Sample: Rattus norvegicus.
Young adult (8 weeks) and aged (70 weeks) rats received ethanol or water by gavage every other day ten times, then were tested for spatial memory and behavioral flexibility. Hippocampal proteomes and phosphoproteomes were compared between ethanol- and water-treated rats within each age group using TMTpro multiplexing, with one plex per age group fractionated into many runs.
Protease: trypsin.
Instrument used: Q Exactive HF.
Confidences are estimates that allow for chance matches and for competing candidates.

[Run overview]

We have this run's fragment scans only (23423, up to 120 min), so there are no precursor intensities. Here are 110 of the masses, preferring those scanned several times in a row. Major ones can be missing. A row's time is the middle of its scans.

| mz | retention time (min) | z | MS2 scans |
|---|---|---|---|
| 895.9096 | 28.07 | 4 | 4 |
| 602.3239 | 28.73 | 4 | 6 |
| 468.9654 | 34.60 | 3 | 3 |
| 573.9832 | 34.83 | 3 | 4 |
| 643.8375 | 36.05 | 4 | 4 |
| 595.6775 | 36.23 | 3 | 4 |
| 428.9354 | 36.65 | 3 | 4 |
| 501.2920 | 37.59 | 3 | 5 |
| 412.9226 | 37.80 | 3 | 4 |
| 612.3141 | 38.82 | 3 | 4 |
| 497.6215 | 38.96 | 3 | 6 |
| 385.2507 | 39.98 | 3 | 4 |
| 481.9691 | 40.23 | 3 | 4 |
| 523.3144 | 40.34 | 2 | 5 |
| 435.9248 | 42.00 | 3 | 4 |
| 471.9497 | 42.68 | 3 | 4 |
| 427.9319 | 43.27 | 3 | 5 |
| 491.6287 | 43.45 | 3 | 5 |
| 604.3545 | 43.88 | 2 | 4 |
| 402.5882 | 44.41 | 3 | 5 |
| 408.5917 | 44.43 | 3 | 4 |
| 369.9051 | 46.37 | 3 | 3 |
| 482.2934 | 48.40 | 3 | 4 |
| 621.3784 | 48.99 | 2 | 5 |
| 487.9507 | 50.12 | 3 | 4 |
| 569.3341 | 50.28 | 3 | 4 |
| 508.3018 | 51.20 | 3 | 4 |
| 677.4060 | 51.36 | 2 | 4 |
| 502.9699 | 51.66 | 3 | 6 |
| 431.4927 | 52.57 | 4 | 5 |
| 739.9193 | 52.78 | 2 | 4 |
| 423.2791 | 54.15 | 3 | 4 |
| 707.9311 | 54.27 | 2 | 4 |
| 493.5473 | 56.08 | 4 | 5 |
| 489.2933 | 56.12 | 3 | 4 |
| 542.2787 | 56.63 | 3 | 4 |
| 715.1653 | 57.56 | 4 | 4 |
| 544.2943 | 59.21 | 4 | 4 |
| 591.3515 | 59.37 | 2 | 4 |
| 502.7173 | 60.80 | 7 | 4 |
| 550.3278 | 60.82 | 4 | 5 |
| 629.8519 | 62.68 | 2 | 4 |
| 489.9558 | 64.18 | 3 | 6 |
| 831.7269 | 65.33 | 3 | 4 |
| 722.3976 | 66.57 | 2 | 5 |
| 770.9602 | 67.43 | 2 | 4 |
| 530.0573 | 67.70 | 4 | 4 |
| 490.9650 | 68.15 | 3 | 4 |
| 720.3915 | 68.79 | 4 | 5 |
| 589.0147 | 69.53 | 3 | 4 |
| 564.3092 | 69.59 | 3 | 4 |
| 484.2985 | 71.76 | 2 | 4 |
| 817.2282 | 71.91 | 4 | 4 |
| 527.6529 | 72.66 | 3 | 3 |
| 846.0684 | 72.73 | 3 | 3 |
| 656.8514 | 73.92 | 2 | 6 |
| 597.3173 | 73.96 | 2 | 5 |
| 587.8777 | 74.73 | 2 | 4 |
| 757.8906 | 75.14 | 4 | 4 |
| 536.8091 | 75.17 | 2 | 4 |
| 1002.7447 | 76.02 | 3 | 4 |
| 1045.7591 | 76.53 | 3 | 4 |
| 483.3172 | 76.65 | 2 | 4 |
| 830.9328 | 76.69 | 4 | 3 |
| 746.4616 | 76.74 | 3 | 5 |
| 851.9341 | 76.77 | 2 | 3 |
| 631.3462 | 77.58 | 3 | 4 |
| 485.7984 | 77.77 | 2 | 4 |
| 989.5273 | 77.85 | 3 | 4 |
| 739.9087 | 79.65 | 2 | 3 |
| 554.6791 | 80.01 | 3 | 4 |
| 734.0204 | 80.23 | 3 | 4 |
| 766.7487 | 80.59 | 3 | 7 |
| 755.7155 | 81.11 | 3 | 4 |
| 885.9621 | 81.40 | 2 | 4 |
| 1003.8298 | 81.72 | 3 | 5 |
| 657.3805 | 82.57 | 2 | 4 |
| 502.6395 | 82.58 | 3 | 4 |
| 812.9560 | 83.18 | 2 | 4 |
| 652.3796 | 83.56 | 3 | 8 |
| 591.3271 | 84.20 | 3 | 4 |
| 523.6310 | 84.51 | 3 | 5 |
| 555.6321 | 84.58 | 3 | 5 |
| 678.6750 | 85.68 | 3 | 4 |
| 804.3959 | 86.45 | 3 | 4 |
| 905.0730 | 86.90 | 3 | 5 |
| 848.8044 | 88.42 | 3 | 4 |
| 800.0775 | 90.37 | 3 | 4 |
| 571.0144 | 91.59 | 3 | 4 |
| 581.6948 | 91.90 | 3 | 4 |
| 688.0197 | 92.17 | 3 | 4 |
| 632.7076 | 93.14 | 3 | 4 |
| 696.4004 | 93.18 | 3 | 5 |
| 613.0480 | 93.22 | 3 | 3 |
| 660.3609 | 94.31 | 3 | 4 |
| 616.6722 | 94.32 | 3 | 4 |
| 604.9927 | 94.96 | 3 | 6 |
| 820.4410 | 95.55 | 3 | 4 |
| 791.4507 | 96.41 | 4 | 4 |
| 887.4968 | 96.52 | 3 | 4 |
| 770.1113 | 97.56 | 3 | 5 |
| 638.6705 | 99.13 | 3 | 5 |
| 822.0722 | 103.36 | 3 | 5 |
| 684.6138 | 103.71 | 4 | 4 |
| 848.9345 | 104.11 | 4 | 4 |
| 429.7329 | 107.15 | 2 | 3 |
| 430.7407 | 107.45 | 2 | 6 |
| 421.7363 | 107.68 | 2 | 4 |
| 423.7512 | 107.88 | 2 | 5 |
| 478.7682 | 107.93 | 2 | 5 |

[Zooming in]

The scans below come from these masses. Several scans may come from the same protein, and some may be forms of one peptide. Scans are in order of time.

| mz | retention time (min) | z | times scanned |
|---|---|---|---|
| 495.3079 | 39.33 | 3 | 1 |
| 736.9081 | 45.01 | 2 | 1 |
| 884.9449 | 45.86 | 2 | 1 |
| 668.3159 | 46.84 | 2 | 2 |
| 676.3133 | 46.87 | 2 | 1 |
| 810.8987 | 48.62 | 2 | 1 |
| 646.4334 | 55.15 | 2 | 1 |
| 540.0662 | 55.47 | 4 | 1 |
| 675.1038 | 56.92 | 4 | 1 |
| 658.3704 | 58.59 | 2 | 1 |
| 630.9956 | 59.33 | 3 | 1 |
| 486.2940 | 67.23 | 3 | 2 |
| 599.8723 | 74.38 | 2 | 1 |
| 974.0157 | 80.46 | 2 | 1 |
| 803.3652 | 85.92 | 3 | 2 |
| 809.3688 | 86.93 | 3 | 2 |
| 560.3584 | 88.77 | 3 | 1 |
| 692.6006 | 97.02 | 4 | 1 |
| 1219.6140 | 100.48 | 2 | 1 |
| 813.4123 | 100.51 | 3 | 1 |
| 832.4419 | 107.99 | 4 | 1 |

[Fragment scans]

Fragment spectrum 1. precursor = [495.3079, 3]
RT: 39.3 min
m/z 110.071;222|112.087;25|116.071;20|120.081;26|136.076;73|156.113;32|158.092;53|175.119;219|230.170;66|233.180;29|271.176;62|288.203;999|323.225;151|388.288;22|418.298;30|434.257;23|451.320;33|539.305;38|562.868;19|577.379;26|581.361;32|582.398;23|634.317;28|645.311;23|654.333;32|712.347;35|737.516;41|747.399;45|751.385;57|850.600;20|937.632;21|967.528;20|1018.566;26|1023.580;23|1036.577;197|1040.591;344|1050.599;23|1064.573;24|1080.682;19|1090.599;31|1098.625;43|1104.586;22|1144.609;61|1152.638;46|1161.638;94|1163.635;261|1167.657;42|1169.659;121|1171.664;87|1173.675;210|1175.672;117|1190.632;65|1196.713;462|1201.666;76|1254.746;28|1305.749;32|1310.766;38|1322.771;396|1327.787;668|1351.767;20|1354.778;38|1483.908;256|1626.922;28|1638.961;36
Best match: [TMTpro]-K[TMTpro]LSSGDLR (almost certain)
From: Pleckstrin homology-like domain family B member 1 (Phldb1, Q63312)
Peak labels: y1 (175.119); y2 (288.203); y6 (634.317); y7 (747.399); b1 (737.516); b2 (850.600); b3 (937.632); b6 (1196.713); y1-NH3 (158.092); y2-NH3 (271.176); precursor (1483.908); immonium R-NH3 (112.087)

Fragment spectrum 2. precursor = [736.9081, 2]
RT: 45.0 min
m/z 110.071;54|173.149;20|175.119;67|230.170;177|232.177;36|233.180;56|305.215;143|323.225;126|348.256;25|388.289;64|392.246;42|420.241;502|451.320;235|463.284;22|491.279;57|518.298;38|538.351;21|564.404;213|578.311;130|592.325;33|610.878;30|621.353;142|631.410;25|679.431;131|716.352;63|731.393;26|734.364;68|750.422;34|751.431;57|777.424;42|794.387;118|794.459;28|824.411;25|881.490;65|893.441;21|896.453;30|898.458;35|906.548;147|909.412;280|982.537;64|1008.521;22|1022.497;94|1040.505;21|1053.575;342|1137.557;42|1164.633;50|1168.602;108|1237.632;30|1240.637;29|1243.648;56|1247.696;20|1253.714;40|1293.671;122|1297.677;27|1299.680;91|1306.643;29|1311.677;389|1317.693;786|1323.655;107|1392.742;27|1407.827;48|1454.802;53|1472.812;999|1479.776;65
Best match: [TMTpro]-N[Deamidated]ATSDDIK[TMTpro] (almost certain)
From: DnaJ homolog subfamily C member 5 (Dnajc5, P60905)
Peak labels: y1 (451.320); y2 (564.404); y3 (679.431); y4 (794.459); y5 (881.490); y6 (982.537); y7 (1053.575); b1 (420.241); b2 (491.279); b3 (592.325); b5 (794.387); b6 (909.412); b7 (1022.497); y4-NH3 (777.424); a1 (392.246); a2 (463.284); precursor (1472.812); cleaved tag (305.215)

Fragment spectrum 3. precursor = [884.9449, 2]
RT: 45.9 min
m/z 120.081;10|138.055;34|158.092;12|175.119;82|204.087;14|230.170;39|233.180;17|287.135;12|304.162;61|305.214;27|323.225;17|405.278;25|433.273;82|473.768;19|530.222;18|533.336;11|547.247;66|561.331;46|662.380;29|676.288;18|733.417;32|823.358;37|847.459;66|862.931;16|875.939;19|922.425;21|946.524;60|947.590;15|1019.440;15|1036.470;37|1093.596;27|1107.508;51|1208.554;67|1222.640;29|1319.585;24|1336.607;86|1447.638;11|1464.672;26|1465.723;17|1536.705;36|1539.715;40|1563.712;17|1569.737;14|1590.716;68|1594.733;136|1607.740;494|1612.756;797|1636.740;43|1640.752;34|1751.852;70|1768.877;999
Best match: [TMTpro]-QQTANVFENEER (almost certain)
From: Gamma-soluble NSF attachment protein (Napg, A6IXL2)
Peak labels: y1 (175.119); y2 (304.162); y4 (547.247); y5 (676.288); y6 (823.358); y7 (922.425); y8 (1036.470); y9 (1107.508); y10 (1208.554); y11 (1336.607); b1 (433.273); b2 (561.331); b3 (662.380); b4 (733.417); b5 (847.459); b6 (946.524); b7 (1093.596); b8 (1222.640); b10 (1465.723); y1-NH3 (158.092); y2-NH3 (287.135); y4-NH3 (530.222); y8-NH3 (1019.440); y11-NH3 (1319.585); a1 (405.278); a2 (533.336); precursor-H2O²⁺ (875.939); precursor (1768.877); immonium F (120.081); cleaved tag (305.214)

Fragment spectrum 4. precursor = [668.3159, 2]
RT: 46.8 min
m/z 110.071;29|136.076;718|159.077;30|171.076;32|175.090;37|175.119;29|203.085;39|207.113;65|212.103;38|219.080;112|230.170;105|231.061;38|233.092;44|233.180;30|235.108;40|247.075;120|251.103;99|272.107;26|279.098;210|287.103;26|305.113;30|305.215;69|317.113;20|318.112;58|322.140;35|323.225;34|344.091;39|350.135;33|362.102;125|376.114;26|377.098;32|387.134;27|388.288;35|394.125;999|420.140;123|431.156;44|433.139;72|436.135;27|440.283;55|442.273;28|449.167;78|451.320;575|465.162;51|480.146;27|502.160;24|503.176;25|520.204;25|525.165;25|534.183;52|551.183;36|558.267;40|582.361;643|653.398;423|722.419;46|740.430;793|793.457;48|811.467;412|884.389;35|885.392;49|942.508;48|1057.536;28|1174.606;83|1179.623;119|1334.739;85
Best match: YDDMASAMK[TMTpro] (almost certain)
From: 14-3-3 protein eta (Ywhah, P68511)
Peak labels: y1 (451.320); y2 (582.361); y3 (653.398); y4 (740.430); y5 (811.467); y6 (942.508); y7 (1057.536); b2 (279.098); b3 (394.125); b4 (525.165); y4-H2O (722.419); y5-H2O (793.457); b3-H2O (376.114); a2 (251.103); internal AS (159.077); internal MA-CO (175.090); internal MA (203.085); internal DM-CO (219.080); internal DD (231.061); internal DM (247.075); internal DMA (318.112); internal DDM (362.102); internal DDMA (433.139); immonium Y (136.076); cleaved tag (305.215)

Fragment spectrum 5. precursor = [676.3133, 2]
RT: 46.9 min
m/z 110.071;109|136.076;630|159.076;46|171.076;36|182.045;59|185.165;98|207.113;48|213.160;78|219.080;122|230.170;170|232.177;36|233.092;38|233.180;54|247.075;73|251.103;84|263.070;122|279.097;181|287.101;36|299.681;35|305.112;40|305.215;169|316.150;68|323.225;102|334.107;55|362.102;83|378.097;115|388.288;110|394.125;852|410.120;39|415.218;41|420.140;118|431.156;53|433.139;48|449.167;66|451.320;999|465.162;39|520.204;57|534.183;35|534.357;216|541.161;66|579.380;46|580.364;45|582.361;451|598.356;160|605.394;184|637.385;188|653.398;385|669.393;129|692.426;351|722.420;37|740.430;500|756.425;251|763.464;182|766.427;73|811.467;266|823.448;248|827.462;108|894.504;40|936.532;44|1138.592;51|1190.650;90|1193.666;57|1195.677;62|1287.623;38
Against scan 4, the neutral mass is about 15.99 Da heavier. Shared peaks include scan 4's b2, b3, y1, y2, y3, y4 and y5. Moved by the same mass: that scan's b4 to 541.161.
Best match: YDDM[Oxidation]ASAMK[TMTpro] (highly likely)
From: 14-3-3 protein eta (Ywhah, P68511)
Peak labels: y1 (451.320); y2 (582.361); y3 (653.398); y4 (740.430); y5 (811.467); b2 (279.097); b3 (394.125); b4 (541.161); y4-H2O (722.420); y6-CH4SO (894.504); a2 (251.103); internal AS (159.076); internal M[Oxidation]A (219.080); internal DM[Oxidation] (263.070); internal DM[Oxidation]A (334.107); internal DDM[Oxidation] (378.097); immonium Y (136.076); cleaved tag (305.215)

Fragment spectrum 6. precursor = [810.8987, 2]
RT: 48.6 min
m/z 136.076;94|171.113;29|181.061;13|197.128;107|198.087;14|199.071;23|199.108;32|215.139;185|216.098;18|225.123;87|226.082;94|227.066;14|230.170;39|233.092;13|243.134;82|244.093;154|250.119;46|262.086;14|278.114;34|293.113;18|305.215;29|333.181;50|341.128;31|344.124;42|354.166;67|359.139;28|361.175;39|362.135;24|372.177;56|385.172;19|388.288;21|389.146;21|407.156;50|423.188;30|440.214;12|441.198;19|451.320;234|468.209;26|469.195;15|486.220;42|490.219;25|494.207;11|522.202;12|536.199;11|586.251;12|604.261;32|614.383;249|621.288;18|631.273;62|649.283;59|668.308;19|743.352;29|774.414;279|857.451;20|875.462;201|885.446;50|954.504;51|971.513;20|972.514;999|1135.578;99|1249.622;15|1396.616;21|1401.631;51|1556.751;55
Best match: EIENYPTC[Carbamidomethyl]YK[TMTpro] (almost certain)
From: Gamma-soluble NSF attachment protein (Napg, A6IXL2)
Peak labels: y1 (451.320); y2 (614.383); y3 (774.414); y4 (875.462); y5 (972.514); y6 (1135.578); y7 (1249.622); b2 (243.134); b3 (372.177); b4 (486.220); b5 (649.283); y4-H2O (857.451); y5-H2O (954.504); b2-H2O (225.123); b3-H2O (354.166); b4-H2O (468.209); b4-NH3 (469.195); b5-H2O (631.273); a2 (215.139); a5 (621.288); internal PT-CO (171.113); internal PT (199.108); internal EN-CO (216.098); internal EN-H2O (226.082); internal EN (244.093); internal NY-CO (250.119); internal TC[Carbamidomethyl] (262.086); internal NY (278.114); internal PTC[Carbamidomethyl]-H2O (341.128); internal PTC[Carbamidomethyl] (359.139); internal ENY-H2O (389.146); internal ENY (407.156); internal YPTC[Carbamidomethyl] (522.202); immonium Y (136.076); cleaved tag (305.215)

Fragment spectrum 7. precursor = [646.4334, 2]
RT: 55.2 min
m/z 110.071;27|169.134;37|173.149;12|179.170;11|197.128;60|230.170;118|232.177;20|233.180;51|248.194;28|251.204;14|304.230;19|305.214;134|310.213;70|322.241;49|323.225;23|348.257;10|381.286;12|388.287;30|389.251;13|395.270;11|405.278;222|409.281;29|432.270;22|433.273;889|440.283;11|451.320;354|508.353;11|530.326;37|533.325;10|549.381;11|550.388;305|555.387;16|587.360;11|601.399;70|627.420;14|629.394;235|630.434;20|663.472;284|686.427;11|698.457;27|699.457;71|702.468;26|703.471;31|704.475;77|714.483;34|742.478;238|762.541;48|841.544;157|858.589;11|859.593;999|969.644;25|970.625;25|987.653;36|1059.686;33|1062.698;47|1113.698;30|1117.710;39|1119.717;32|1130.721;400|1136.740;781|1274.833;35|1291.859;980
Best match: [TMTpro]-AGPVLVK[TMTpro] (more likely than not); alternatively [TMTpro]-AGPVVLK[TMTpro] (less likely)
The order of two neighbouring residues is in doubt.
Peak labels for the first candidate: y1 (451.320); y2 (550.388); y3 (663.472); y4 (762.541); y5 (859.593); b2 (433.273); b3 (530.326); b4 (629.394); b5 (742.478); b6 (841.544); a1 (348.257); a2 (405.278); a4 (601.399); a5 (714.483); precursor (1291.859); internal PV-CO (169.134); internal PV (197.128); internal PVL (310.213); internal PVLV (409.281); cleaved tag (305.214)

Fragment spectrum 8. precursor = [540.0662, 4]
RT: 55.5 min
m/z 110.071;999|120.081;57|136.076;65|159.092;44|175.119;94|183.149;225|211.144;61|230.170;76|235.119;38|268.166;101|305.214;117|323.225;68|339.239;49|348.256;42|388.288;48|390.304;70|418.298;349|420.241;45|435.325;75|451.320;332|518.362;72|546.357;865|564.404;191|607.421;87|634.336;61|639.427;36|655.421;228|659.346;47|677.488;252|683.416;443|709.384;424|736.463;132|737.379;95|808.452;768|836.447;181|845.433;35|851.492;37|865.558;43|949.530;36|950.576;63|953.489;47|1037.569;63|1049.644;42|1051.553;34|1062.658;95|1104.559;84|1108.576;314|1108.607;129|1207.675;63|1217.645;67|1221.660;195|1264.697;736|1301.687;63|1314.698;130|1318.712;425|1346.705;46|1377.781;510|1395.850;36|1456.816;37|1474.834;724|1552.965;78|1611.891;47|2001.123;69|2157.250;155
Best match: [TMTpro]-LQHPLGVAWDEK[TMTpro]R (almost certain)
From: NHL repeat containing 2 (Nhlrc2, A0ABK0M4I3)
Peak labels: y1 (175.119); y2 (607.421); y3 (736.463); y4 (851.492); y5 (1037.569); y6 (1108.607); y7 (1207.675); y8 (1264.697); y9 (1377.781); y10 (1474.834); y11 (1611.891); b1 (418.298); b2 (546.357); b3 (683.416); b6 (950.576); b7 (1049.644); y10-H2O (1456.816); a1 (390.304); a2 (518.362); a3 (655.421); precursor (2157.250); internal PL-CO (183.149); internal PL (211.144); internal HP (235.119); internal PLG (268.166); immonium H (110.071); immonium W (159.092); cleaved tag (305.214)

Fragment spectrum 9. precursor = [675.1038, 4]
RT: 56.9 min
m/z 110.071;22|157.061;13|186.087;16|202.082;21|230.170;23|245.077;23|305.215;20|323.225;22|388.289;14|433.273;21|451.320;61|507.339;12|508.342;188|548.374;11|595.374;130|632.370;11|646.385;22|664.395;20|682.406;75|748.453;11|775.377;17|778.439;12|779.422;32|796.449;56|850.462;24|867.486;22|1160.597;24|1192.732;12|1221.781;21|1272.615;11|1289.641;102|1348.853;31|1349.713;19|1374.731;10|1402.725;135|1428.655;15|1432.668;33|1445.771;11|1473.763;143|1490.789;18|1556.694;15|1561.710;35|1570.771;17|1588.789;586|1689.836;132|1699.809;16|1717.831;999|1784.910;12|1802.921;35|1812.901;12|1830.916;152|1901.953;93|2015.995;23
Best match: [TMTpro]-QAQQERDELADEIANSSGK[TMTpro] (almost certain)
From: Myosin-9 (Myh9, Q62812)
Peak labels: y1 (451.320); y2 (508.342); y3 (595.374); y4 (682.406); y5 (796.449); y6 (867.486); b1 (433.273); b3 (632.370); b7 (1160.597); b8 (1289.641); b9 (1402.725); b10 (1473.763); b11 (1588.789); b12 (1717.831); b13 (1830.916); b14 (1901.953); b15 (2015.995); y4-H2O (664.395); y5-H2O (778.439); y5-NH3 (779.422); y6-NH3 (850.462); b8-NH3 (1272.615); b11-H2O (1570.771); b12-H2O (1699.809); b13-H2O (1812.901); a9 (1374.731); a10 (1445.771); a12 (1689.836); a13 (1802.921); internal AN (186.087); internal NS (202.082); internal DE (245.077); cleaved tag (305.215)

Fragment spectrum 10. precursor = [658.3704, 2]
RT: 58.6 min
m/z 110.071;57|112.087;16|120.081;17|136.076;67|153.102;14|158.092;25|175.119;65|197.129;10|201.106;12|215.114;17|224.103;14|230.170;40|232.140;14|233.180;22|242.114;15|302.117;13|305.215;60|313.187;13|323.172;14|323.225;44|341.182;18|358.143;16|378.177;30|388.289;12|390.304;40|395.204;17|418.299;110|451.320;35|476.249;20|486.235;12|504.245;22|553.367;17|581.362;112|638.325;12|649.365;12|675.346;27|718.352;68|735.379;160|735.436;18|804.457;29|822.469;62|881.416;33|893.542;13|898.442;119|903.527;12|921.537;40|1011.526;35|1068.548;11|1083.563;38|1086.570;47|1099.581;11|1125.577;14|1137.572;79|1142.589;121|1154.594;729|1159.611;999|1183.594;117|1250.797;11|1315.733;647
Best match: [TMTpro]-LYPGSVYGR (almost certain)
From: Structural maintenance of chromosomes protein 1A (Smc1a, Q9Z1M9)
Peak labels: y1 (175.119); y2 (232.140); y3 (395.204); y6 (638.325); y7 (735.379); y8 (898.442); b1 (418.299); b2 (581.362); b4 (735.436); b5 (822.469); b6 (921.537); y1-NH3 (158.092); y2-NH3 (215.114); y3-NH3 (378.177); y7-NH3 (718.352); y8-NH3 (881.416); b5-H2O (804.457); b6-H2O (903.527); a1 (390.304); a2 (553.367); a6 (893.542); precursor-H2O²⁺ (649.365); precursor (1315.733); internal PGS-H2O (224.103); internal PGS (242.114); internal PGSV (341.182); internal PGSVY (504.245); immonium R-NH3 (112.087); immonium Y (136.076); cleaved tag (305.215)

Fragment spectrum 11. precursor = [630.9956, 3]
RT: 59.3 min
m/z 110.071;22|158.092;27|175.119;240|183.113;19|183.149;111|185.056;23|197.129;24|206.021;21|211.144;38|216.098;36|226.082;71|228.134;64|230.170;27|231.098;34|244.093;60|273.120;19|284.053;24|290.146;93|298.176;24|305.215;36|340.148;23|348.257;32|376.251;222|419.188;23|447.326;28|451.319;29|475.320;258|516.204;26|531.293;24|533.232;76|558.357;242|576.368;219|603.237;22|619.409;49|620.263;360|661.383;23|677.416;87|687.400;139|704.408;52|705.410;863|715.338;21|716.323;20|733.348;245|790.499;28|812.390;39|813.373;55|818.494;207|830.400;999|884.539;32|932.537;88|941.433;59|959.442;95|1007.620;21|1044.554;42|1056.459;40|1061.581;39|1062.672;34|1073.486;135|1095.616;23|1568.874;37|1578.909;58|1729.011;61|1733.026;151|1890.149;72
Best match: [TMTpro]-AVTELNEPLSNEDR (almost certain)
From: 14-3-3 protein eta (Ywhah, P68511)
Peak labels: y1 (175.119); y2 (290.146); y3 (419.188); y4 (533.232); y5 (620.263); y6 (733.348); y7 (830.400); y8 (959.442); y9 (1073.486); b1 (376.251); b2 (475.320); b3 (576.368); b4 (705.410); b5 (818.494); b6 (932.537); b7 (1061.581); y1-NH3 (158.092); y2-NH3 (273.120); y4-NH3 (516.204); y5-NH3 (603.237); y6-H2O (715.338); y6-NH3 (716.323); y7-H2O (812.390); y7-NH3 (813.373); y8-H2O (941.433); y9-NH3 (1056.459); b3-H2O (558.357); b4-H2O (687.400); b7-NH3 (1044.554); a1 (348.257); a2 (447.326); a4 (677.416); a5 (790.499); internal PL-CO (183.149); internal PL (211.144); internal NE-CO (216.098); internal NE-H2O (226.082); internal LN (228.134); internal TE (231.098); internal NE (244.093); internal PLS (298.176); cleaved tag (305.215)

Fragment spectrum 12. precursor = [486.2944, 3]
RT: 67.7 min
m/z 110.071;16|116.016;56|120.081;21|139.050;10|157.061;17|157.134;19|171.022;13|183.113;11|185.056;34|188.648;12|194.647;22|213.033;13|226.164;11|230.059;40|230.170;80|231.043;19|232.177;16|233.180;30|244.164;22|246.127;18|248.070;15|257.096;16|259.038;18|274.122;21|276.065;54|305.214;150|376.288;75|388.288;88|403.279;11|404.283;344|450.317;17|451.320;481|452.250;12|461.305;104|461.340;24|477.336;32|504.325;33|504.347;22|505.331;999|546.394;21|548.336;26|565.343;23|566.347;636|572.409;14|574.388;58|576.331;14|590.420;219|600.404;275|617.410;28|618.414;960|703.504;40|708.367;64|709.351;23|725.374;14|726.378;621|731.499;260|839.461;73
Best match: [TMTpro]-VTILC[Carbamidomethyl]DK[TMTpro] (almost certain)
From: Embryonic polyadenylate-binding protein 2 (Pabpn1l, B0BNE4)
Peak labels: y1 (451.320); y1²⁺ (226.164); y2 (566.347); y3 (726.378); y4 (839.461); b1 (404.283); b2 (505.331); b3 (618.414); b4 (731.499); y2-H2O (548.336); y3-H2O (708.367); y3-NH3 (709.351); b3-H2O (600.404); a1 (376.288); a2 (477.336); a3 (590.420); a4 (703.504); internal LC[Carbamidomethyl]-CO (246.127); internal C[Carbamidomethyl]D-CO (248.070); internal LC[Carbamidomethyl] (274.122); internal C[Carbamidomethyl]D (276.065); cleaved tag (305.214)

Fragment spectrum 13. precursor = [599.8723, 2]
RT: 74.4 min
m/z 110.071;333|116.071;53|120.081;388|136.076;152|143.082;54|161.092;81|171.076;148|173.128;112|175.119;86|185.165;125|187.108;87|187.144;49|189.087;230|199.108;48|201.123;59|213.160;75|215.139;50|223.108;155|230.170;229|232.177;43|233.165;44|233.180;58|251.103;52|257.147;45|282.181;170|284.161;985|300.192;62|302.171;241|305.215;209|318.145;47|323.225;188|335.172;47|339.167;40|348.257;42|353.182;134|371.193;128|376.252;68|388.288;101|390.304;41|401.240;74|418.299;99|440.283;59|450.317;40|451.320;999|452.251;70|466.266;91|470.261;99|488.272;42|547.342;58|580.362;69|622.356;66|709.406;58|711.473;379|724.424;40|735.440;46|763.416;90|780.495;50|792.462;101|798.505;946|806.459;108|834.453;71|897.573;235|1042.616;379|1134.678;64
Best match: STIVSIFK[TMTpro] (almost certain)
From: Protein disulfide-isomerase TMX3 (Tmx3, M0R402)
Peak labels: y1 (451.320); y3 (711.473); y4 (798.505); y5 (897.573); b2 (189.087); b3 (302.171); b4 (401.240); b5 (488.272); y4-H2O (780.495); y5-H2O²⁺ (440.283); b2-H2O (171.076); b3-H2O (284.161); b5-H2O (470.261); a2 (161.092); internal SI-CO (173.128); internal IV-CO (185.165); internal VS (187.108); internal TI-CO (187.144); internal SI (201.123); internal IV (213.160); internal TI (215.139); internal IVS-H2O (282.181); internal IVS (300.192); immonium F (120.081); cleaved tag (305.215)

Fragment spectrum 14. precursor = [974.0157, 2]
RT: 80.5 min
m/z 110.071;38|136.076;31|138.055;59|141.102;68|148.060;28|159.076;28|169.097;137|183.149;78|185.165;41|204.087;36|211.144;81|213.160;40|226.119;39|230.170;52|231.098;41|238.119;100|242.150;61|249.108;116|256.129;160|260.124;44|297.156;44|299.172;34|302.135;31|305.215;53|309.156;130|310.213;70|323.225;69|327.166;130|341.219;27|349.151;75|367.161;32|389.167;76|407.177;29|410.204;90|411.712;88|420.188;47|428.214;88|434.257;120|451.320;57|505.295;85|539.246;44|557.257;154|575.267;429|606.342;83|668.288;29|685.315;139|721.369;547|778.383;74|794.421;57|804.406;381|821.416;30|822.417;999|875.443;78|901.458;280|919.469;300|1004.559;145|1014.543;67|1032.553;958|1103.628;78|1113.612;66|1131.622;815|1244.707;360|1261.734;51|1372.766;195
Best match: [TMTpro]-EATDTPIVIQPASATE (almost certain)
From: DnaJ homolog subfamily C member 5 (Dnajc5, P60905)
Peak labels: y1 (148.060); y2 (249.108); y4 (407.177); y6 (575.267); b1 (434.257); b2 (505.295); b3 (606.342); b4 (721.369); b5 (822.417); b6 (919.469); b7 (1032.553); b8 (1131.622); b9 (1244.707); b10 (1372.766); y2-H2O (231.098); y3-H2O (302.135); y4-H2O (389.167); y6-H2O (557.257); y7-H2O (685.315); b5-H2O (804.406); b6-H2O (901.458); b7-H2O (1014.543); b8-H2O (1113.612); a5 (794.421); a7 (1004.559); a8 (1103.628); internal PA-CO (141.102); internal AS (159.076); internal PA (169.097); internal PI-CO (183.149); internal IV-CO (185.165); internal PI (211.144); internal IV (213.160); internal QP (226.119); internal PAS-H2O (238.119); internal IQ (242.150); internal PAS (256.129); internal SAT (260.124); internal QPA (297.156); internal PIV (310.213); internal PASA (327.166); internal VIQ (341.219); internal PASAT (428.214); cleaved tag (305.215)

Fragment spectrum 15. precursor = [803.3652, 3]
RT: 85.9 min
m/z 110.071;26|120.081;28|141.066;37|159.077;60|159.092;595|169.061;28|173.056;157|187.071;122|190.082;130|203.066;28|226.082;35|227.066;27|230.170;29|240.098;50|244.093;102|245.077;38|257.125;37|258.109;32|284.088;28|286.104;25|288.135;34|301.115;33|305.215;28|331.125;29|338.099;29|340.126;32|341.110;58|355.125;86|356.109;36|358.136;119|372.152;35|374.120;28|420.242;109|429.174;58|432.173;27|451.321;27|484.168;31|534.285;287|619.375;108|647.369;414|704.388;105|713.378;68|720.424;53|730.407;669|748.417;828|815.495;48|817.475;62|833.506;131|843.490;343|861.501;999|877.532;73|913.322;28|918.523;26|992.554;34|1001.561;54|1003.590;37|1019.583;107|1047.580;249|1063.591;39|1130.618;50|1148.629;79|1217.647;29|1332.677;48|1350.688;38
Best match: [TMTpro]-DNLTLWTSDQQDEEAGE[Dehydrated]GN (highly likely)
From: 14-3-3 protein eta (Ywhah, P68511)
Peak labels: y2 (190.082); y3 (301.115); y4 (358.136); y5 (429.174); b1 (420.242); b2 (534.285); b3 (647.369); b4 (748.417); b5 (861.501); b6 (1047.580); b7 (1148.629); b9 (1350.688); y2-NH3 (173.056); y3-NH3 (284.088); y4-H2O (340.126); y4-NH3 (341.110); y9-NH3 (913.322); b4-H2O (730.407); b5-H2O (843.490); b7-H2O (1130.618); b8-H2O (1217.647); b9-H2O (1332.677); a3 (619.375); a4 (720.424); a5 (833.506); a6 (1019.583); internal GE[Dehydrated]-CO (141.066); internal GE[Dehydrated] (169.061); internal SD (203.066); internal GE[Dehydrated]G (226.082); internal DE-H2O (227.066); internal AGE[Dehydrated] (240.098); internal DQ (244.093); internal DE (245.077); internal QQ (257.125); internal EAG (258.109); internal WT (288.135); internal SDQ (331.125); internal DEE-H2O (356.109); internal DQQ (372.152); internal DEE (374.120); internal TSDQ (432.173); immonium W (159.092); cleaved tag (305.215)

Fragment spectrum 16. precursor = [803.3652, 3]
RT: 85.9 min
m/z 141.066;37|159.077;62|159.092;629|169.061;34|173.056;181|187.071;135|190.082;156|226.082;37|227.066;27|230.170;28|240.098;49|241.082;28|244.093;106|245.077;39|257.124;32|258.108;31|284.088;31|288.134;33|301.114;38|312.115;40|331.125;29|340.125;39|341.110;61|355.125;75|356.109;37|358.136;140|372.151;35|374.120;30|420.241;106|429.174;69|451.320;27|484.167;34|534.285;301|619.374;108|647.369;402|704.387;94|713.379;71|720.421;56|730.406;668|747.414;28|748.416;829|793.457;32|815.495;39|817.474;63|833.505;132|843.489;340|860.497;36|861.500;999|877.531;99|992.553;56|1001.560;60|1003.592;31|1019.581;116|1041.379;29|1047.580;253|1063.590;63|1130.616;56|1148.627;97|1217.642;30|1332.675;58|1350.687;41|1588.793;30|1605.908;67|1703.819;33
The same precursor as scan 15 and at about the same time. Recurring here: scan 15's b5, b6, b7, b9, y2, y3, y4 and y5.
Best match: [TMTpro]-DNLTLWTSDQQDEEAGE[Dehydrated]GN (highly likely)
From: 14-3-3 protein eta (Ywhah, P68511)
Peak labels: y2 (190.082); y3 (301.114); y4 (358.136); y5 (429.174); b1 (420.241); b2 (534.285); b3 (647.369); b4 (748.416); b5 (861.500); b6 (1047.580); b7 (1148.627); b9 (1350.687); y2-NH3 (173.056); y3-NH3 (284.088); y4-H2O (340.125); y4-NH3 (341.110); y10-NH3 (1041.379); b4-H2O (730.406); b5-H2O (843.489); b7-H2O (1130.616); b8-H2O (1217.642); b9-H2O (1332.675); b11-H2O (1588.793); b12-H2O (1703.819); a3 (619.374); a4 (720.421); a5 (833.505); a6 (1019.581); internal GE[Dehydrated]-CO (141.066); internal GE[Dehydrated] (169.061); internal GE[Dehydrated]G (226.082); internal DE-H2O (227.066); internal AGE[Dehydrated] (240.098); internal DQ (244.093); internal DE (245.077); internal QQ (257.124); internal EAG (258.108); internal WT (288.134); internal SDQ (331.125); internal DEE-H2O (356.109); internal DQQ (372.151); internal DEE (374.120); immonium W (159.092)

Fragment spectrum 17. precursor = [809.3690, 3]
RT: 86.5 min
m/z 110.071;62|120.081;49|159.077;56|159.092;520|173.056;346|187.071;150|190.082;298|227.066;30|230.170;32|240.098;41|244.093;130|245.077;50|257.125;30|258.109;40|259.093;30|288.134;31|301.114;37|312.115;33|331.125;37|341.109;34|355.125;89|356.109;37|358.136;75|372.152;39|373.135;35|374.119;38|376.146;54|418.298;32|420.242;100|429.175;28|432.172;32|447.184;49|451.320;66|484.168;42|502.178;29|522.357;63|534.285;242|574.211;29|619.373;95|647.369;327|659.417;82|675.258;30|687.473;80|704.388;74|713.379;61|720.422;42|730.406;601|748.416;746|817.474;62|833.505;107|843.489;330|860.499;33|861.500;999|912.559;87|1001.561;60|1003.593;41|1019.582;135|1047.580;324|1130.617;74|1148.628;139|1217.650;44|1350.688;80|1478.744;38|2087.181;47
Against scan 15, the neutral mass is about 18.01 Da heavier. Shared peaks include that scan's b2, b3, b4, b5, b6, b7, b9 and y2. Moved by the same mass: scan 15's y4 to 376.146, y5 to 447.184.
Best match: [TMTpro]-DNLTLWTSDQQDEEAGEGN (almost certain)
From: 14-3-3 protein eta (Ywhah, P68511)
Peak labels: y2 (190.082); y4 (376.146); y5 (447.184); b1 (420.242); b2 (534.285); b3 (647.369); b4 (748.416); b5 (861.500); b6 (1047.580); b7 (1148.628); b9 (1350.688); b10 (1478.744); y2-NH3 (173.056); y3-H2O (301.114); y4-H2O (358.136); y5-H2O (429.175); b4-H2O (730.406); b5-H2O (843.489); b7-H2O (1130.617); b8-H2O (1217.650); a3 (619.373); a4 (720.422); a5 (833.505); a6 (1019.582); internal GE-CO (159.077); internal GE (187.071); internal DE-H2O (227.066); internal EAG-H2O (240.098); internal DQ (244.093); internal DE (245.077); internal QQ (257.125); internal EAG (258.109); internal EE (259.093); internal WT (288.134); internal SDQ (331.125); internal QDE-H2O (355.125); internal DEE-H2O (356.109); internal DQQ (372.152); internal QDE (373.135); internal DEE (374.119); internal TSDQ (432.172); internal QDEE (502.178); immonium W (159.092)

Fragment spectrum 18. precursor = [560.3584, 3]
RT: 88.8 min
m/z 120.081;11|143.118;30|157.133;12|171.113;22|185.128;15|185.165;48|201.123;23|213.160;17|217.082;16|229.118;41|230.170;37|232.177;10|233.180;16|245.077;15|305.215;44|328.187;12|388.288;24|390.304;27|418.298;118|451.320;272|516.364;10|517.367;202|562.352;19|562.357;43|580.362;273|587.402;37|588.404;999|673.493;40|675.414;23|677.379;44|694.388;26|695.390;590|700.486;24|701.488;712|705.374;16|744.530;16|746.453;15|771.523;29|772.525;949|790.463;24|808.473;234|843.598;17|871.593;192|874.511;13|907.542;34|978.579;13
Best match: [TMTpro]-LVAIAVIDEK[TMTpro] (almost certain)
From: Protein disulfide-isomerase TMX3 (Tmx3, M0R402)
Peak labels: y1 (451.320); y2 (580.362); y3 (695.390); y4 (808.473); y5 (907.542); y6 (978.579); b1 (418.298); b2 (517.367); b3 (588.404); b4 (701.488); b5 (772.525); b6 (871.593); y2-H2O (562.352); y3-H2O (677.379); y4-H2O (790.463); a1 (390.304); a4 (673.493); a5 (744.530); a6 (843.598); internal VA-CO (143.118); internal AI-CO (157.133); internal VA (171.113); internal AI (185.128); internal VI-CO (185.165); internal ID-CO (201.123); internal VI (213.160); internal DE-CO (217.082); internal ID (229.118); internal DE (245.077); internal VID (328.187); cleaved tag (305.215)

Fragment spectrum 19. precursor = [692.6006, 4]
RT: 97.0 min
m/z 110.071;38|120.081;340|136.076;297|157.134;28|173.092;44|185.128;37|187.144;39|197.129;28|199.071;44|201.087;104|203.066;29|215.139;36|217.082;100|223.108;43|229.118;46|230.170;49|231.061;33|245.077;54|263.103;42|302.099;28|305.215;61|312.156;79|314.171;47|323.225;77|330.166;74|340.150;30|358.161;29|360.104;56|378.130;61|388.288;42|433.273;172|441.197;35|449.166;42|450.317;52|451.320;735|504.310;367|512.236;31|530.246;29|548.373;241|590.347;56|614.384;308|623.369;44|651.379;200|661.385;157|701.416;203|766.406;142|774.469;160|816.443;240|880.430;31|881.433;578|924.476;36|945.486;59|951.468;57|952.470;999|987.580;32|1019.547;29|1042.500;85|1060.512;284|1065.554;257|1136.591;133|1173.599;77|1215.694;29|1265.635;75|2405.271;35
Best match: [TMTpro]-QAFDDAIAELDTLN[Deamidated]EDSYK[TMTpro] (almost certain)
From: 14-3-3 protein eta (Ywhah, P68511)
Peak labels: y1 (451.320); y2 (614.384); y3 (701.416); y4 (816.443); y5 (945.486); y6 (1060.512); y7 (1173.599); b1 (433.273); b2 (504.310); b3 (651.379); b4 (766.406); b5 (881.433); b6 (952.470); b7 (1065.554); b8 (1136.591); b9 (1265.635); y6-H2O (1042.500); a6 (924.476); internal AI-CO (157.134); internal AE-CO (173.092); internal AI (185.128); internal TL-CO (187.144); internal TL-H2O (197.129); internal DT-H2O (199.071); internal AE (201.087); internal DS (203.066); internal TL (215.139); internal DT (217.082); internal LD (229.118); internal DD (231.061); internal N[Deamidated]E (245.077); internal FD (263.103); internal DDA (302.099); internal LDT-H2O (312.156); internal IAE (314.171); internal LDT (330.166); internal ELD-H2O (340.150); internal ELD (358.161); internal N[Deamidated]ED (360.104); internal FDD (378.130); internal AFDD (449.166); immonium F (120.081); immonium Y (136.076); cleaved tag (305.215)

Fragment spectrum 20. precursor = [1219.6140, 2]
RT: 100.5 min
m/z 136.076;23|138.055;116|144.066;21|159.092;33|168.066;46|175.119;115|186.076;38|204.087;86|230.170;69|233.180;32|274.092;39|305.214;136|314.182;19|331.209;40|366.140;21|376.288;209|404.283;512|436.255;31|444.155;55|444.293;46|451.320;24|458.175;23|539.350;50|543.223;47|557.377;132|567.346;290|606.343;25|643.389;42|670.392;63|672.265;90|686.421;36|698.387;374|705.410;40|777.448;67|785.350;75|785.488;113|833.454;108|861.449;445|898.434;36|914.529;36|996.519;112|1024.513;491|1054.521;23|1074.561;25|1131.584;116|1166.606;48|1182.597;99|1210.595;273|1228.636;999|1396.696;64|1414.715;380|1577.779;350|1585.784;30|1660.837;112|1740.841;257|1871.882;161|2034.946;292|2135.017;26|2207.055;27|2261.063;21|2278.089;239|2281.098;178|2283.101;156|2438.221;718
Best match: [TMTpro]-VYMYYWPGC[Carbamidomethyl]EVEILGVR (almost certain)
From: Glycerophosphocholine cholinephosphodiesterase ENPP6 (Enpp6, B0BND0)
Peak labels: y1 (175.119); y3 (331.209); y4 (444.293); y5 (557.377); y6 (686.421); y7 (785.488); y8 (914.529); y9 (1074.561); y10 (1131.584); y11 (1228.636); y12 (1414.715); y13 (1577.779); y14 (1740.841); y15 (1871.882); y16 (2034.946); b1 (404.283); b2 (567.346); b3 (698.387); b4 (861.449); b5 (1024.513); b6 (1210.595); y3-NH3 (314.182); y12-H2O (1396.696); a1 (376.288); a2 (539.350); a3 (670.392); a4 (833.454); a5 (996.519); a6 (1182.597); precursor (2438.221); internal PGC[Carbamidomethyl]E (444.155); internal YMY (458.175); internal PGC[Carbamidomethyl]EV (543.223); internal PGC[Carbamidomethyl]EVE (672.265); immonium Y (136.076); immonium W (159.092); cleaved tag (305.214)

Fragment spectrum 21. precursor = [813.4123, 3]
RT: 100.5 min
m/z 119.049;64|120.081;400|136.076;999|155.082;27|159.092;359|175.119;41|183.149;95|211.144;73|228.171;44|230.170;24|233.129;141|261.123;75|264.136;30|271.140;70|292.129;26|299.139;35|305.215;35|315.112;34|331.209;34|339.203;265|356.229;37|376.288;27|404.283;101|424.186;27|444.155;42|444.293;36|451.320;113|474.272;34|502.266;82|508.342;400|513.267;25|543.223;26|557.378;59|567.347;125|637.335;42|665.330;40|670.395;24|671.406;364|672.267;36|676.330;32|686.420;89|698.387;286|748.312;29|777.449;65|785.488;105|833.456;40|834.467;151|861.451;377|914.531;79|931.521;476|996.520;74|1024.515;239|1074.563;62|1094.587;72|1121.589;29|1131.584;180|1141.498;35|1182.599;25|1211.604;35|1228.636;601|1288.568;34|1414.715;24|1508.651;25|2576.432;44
The same neutral mass as scan 20, at another charge and at about the same time. The peaks in common include scan 20's y5, y6, y7, y8, y9, y10, y11 and y12.
Best match: [TMTpro]-VYMYYWPGC[Carbamidomethyl]EVEILGVR (almost certain)
From: Glycerophosphocholine cholinephosphodiesterase ENPP6 (Enpp6, B0BND0)
Peak labels: y1 (175.119); y3 (331.209); y4 (444.293); y5 (557.378); y6 (686.420); y7 (785.488); y8 (914.531); y9 (1074.563); y10 (1131.584); y11 (1228.636); y12 (1414.715); b1 (404.283); b2 (567.347); b3 (698.387); b4 (861.451); b5 (1024.515); y11-NH3 (1211.604); a1 (376.288); a3 (670.395); a4 (833.456); a5 (996.520); internal PG (155.082); internal PGC[Carbamidomethyl] (315.112); internal PGC[Carbamidomethyl]E (444.155); internal PGC[Carbamidomethyl]EV (543.223); internal PGC[Carbamidomethyl]EVE (672.267); immonium Y (136.076); immonium W (159.092); cleaved tag (305.215)

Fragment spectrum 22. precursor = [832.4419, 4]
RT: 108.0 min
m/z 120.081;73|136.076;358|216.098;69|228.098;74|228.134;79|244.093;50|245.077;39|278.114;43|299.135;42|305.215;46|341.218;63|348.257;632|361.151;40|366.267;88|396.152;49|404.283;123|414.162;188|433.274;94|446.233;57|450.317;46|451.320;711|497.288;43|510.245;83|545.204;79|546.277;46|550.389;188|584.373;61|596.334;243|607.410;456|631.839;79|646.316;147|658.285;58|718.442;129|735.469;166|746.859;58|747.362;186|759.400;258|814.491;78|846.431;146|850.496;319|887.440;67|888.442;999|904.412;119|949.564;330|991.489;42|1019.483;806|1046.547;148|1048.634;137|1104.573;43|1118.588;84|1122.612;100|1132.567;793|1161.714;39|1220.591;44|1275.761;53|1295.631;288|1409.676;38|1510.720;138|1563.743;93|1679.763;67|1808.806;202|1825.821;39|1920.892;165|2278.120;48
Best match: [TMTpro]-QYYEMLYNTADELLNLVVDQGVK[TMTpro] (almost certain)
From: Exocyst complex component 4 (Exoc4, Q62824)
Peak labels: y1 (451.320); y2 (550.389); y3 (607.410); y4 (735.469); y5 (850.496); y6 (949.564); y7 (1048.634); y8 (1161.714); y9 (1275.761); b1 (433.274); b2 (596.334); b3 (759.400); b4 (888.442); b5 (1019.483); b6 (1132.567); b7 (1295.631); b8 (1409.676); b9 (1510.720); b12 (1825.821); y4-NH3 (718.442); b10-H2O (1563.743); b11-NH3 (1679.763); b12-NH3 (1808.806); b13-H2O (1920.892); a5 (991.489); a6 (1104.573); internal NT (216.098); internal LN (228.134); internal DQ (244.093); internal DE (245.077); internal YN (278.114); internal LLN (341.218); immonium Y (136.076); cleaved tag (305.215)

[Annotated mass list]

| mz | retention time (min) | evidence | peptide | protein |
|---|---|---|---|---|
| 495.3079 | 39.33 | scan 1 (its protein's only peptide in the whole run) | [TMTpro]-K[TMTpro]LSSGDLR | Phldb1 (rests on one peptide) |
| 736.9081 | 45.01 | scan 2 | [TMTpro]-N[Deamidated]ATSDDIK[TMTpro] | Dnajc5 |
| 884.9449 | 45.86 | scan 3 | [TMTpro]-QQTANVFENEER | Napg |
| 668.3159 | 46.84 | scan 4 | YDDMASAMK[TMTpro] | Ywhah |
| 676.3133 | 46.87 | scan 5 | YDDM[Oxidation]ASAMK[TMTpro] | Ywhah |
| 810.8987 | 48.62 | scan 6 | EIENYPTC[Carbamidomethyl]YK[TMTpro] | Napg |
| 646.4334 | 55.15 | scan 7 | [TMTpro]-AGPVLVK[TMTpro] (uncertain) | - |
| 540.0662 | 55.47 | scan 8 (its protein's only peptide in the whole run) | [TMTpro]-LQHPLGVAWDEK[TMTpro]R | Nhlrc2 (rests on one peptide) |
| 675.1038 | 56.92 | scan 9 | [TMTpro]-QAQQERDELADEIANSSGK[TMTpro] | Myh9 |
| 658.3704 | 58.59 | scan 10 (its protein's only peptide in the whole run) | [TMTpro]-LYPGSVYGR | Smc1a (rests on one peptide) |
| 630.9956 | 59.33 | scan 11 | [TMTpro]-AVTELNEPLSNEDR | Ywhah |
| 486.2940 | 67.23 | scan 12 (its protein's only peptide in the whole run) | [TMTpro]-VTILC[Carbamidomethyl]DK[TMTpro] | Pabpn1l (rests on one peptide) |
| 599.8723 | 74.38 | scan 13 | STIVSIFK[TMTpro] | Tmx3 |
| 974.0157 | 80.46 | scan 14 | [TMTpro]-EATDTPIVIQPASATE | Dnajc5 |
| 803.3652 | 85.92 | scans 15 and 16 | [TMTpro]-DNLTLWTSDQQDEEAGE[Dehydrated]GN | Ywhah |
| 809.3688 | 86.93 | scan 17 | [TMTpro]-DNLTLWTSDQQDEEAGEGN | Ywhah |
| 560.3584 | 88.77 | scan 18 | [TMTpro]-LVAIAVIDEK[TMTpro] | Tmx3 |
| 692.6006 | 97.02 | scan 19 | [TMTpro]-QAFDDAIAELDTLN[Deamidated]EDSYK[TMTpro] | Ywhah |
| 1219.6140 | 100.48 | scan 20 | [TMTpro]-VYMYYWPGC[Carbamidomethyl]EVEILGVR | Enpp6 |
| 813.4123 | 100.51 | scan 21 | [TMTpro]-VYMYYWPGC[Carbamidomethyl]EVEILGVR | Enpp6 |
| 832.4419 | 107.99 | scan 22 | [TMTpro]-QYYEMLYNTADELLNLVVDQGVK[TMTpro] | Exoc4 |

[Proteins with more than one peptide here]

- Scans 2 and 14: 2 peptides of DnaJ homolog subfamily C member 5 (Dnajc5, P60905). These scans cover residues 25-32 and 165-180 of its 198 residues.
- Scans 3 and 6: 2 peptides of Gamma-soluble NSF attachment protein (Napg, A6IXL2). These scans cover residues 138-149 and 186-195 of its 312 residues.
- Scans 4, 5, 11, 15, 16, 17 and 19: 4 peptides of 14-3-3 protein eta (Ywhah, P68511). These scans cover residues 20-42, 199-217 and 228-246 of its 246 residues.
- Scans 13 and 18: 2 peptides of Protein disulfide-isomerase TMX3 (Tmx3, M0R402). These scans cover residues 265-274 and 382-389 of its 470 residues.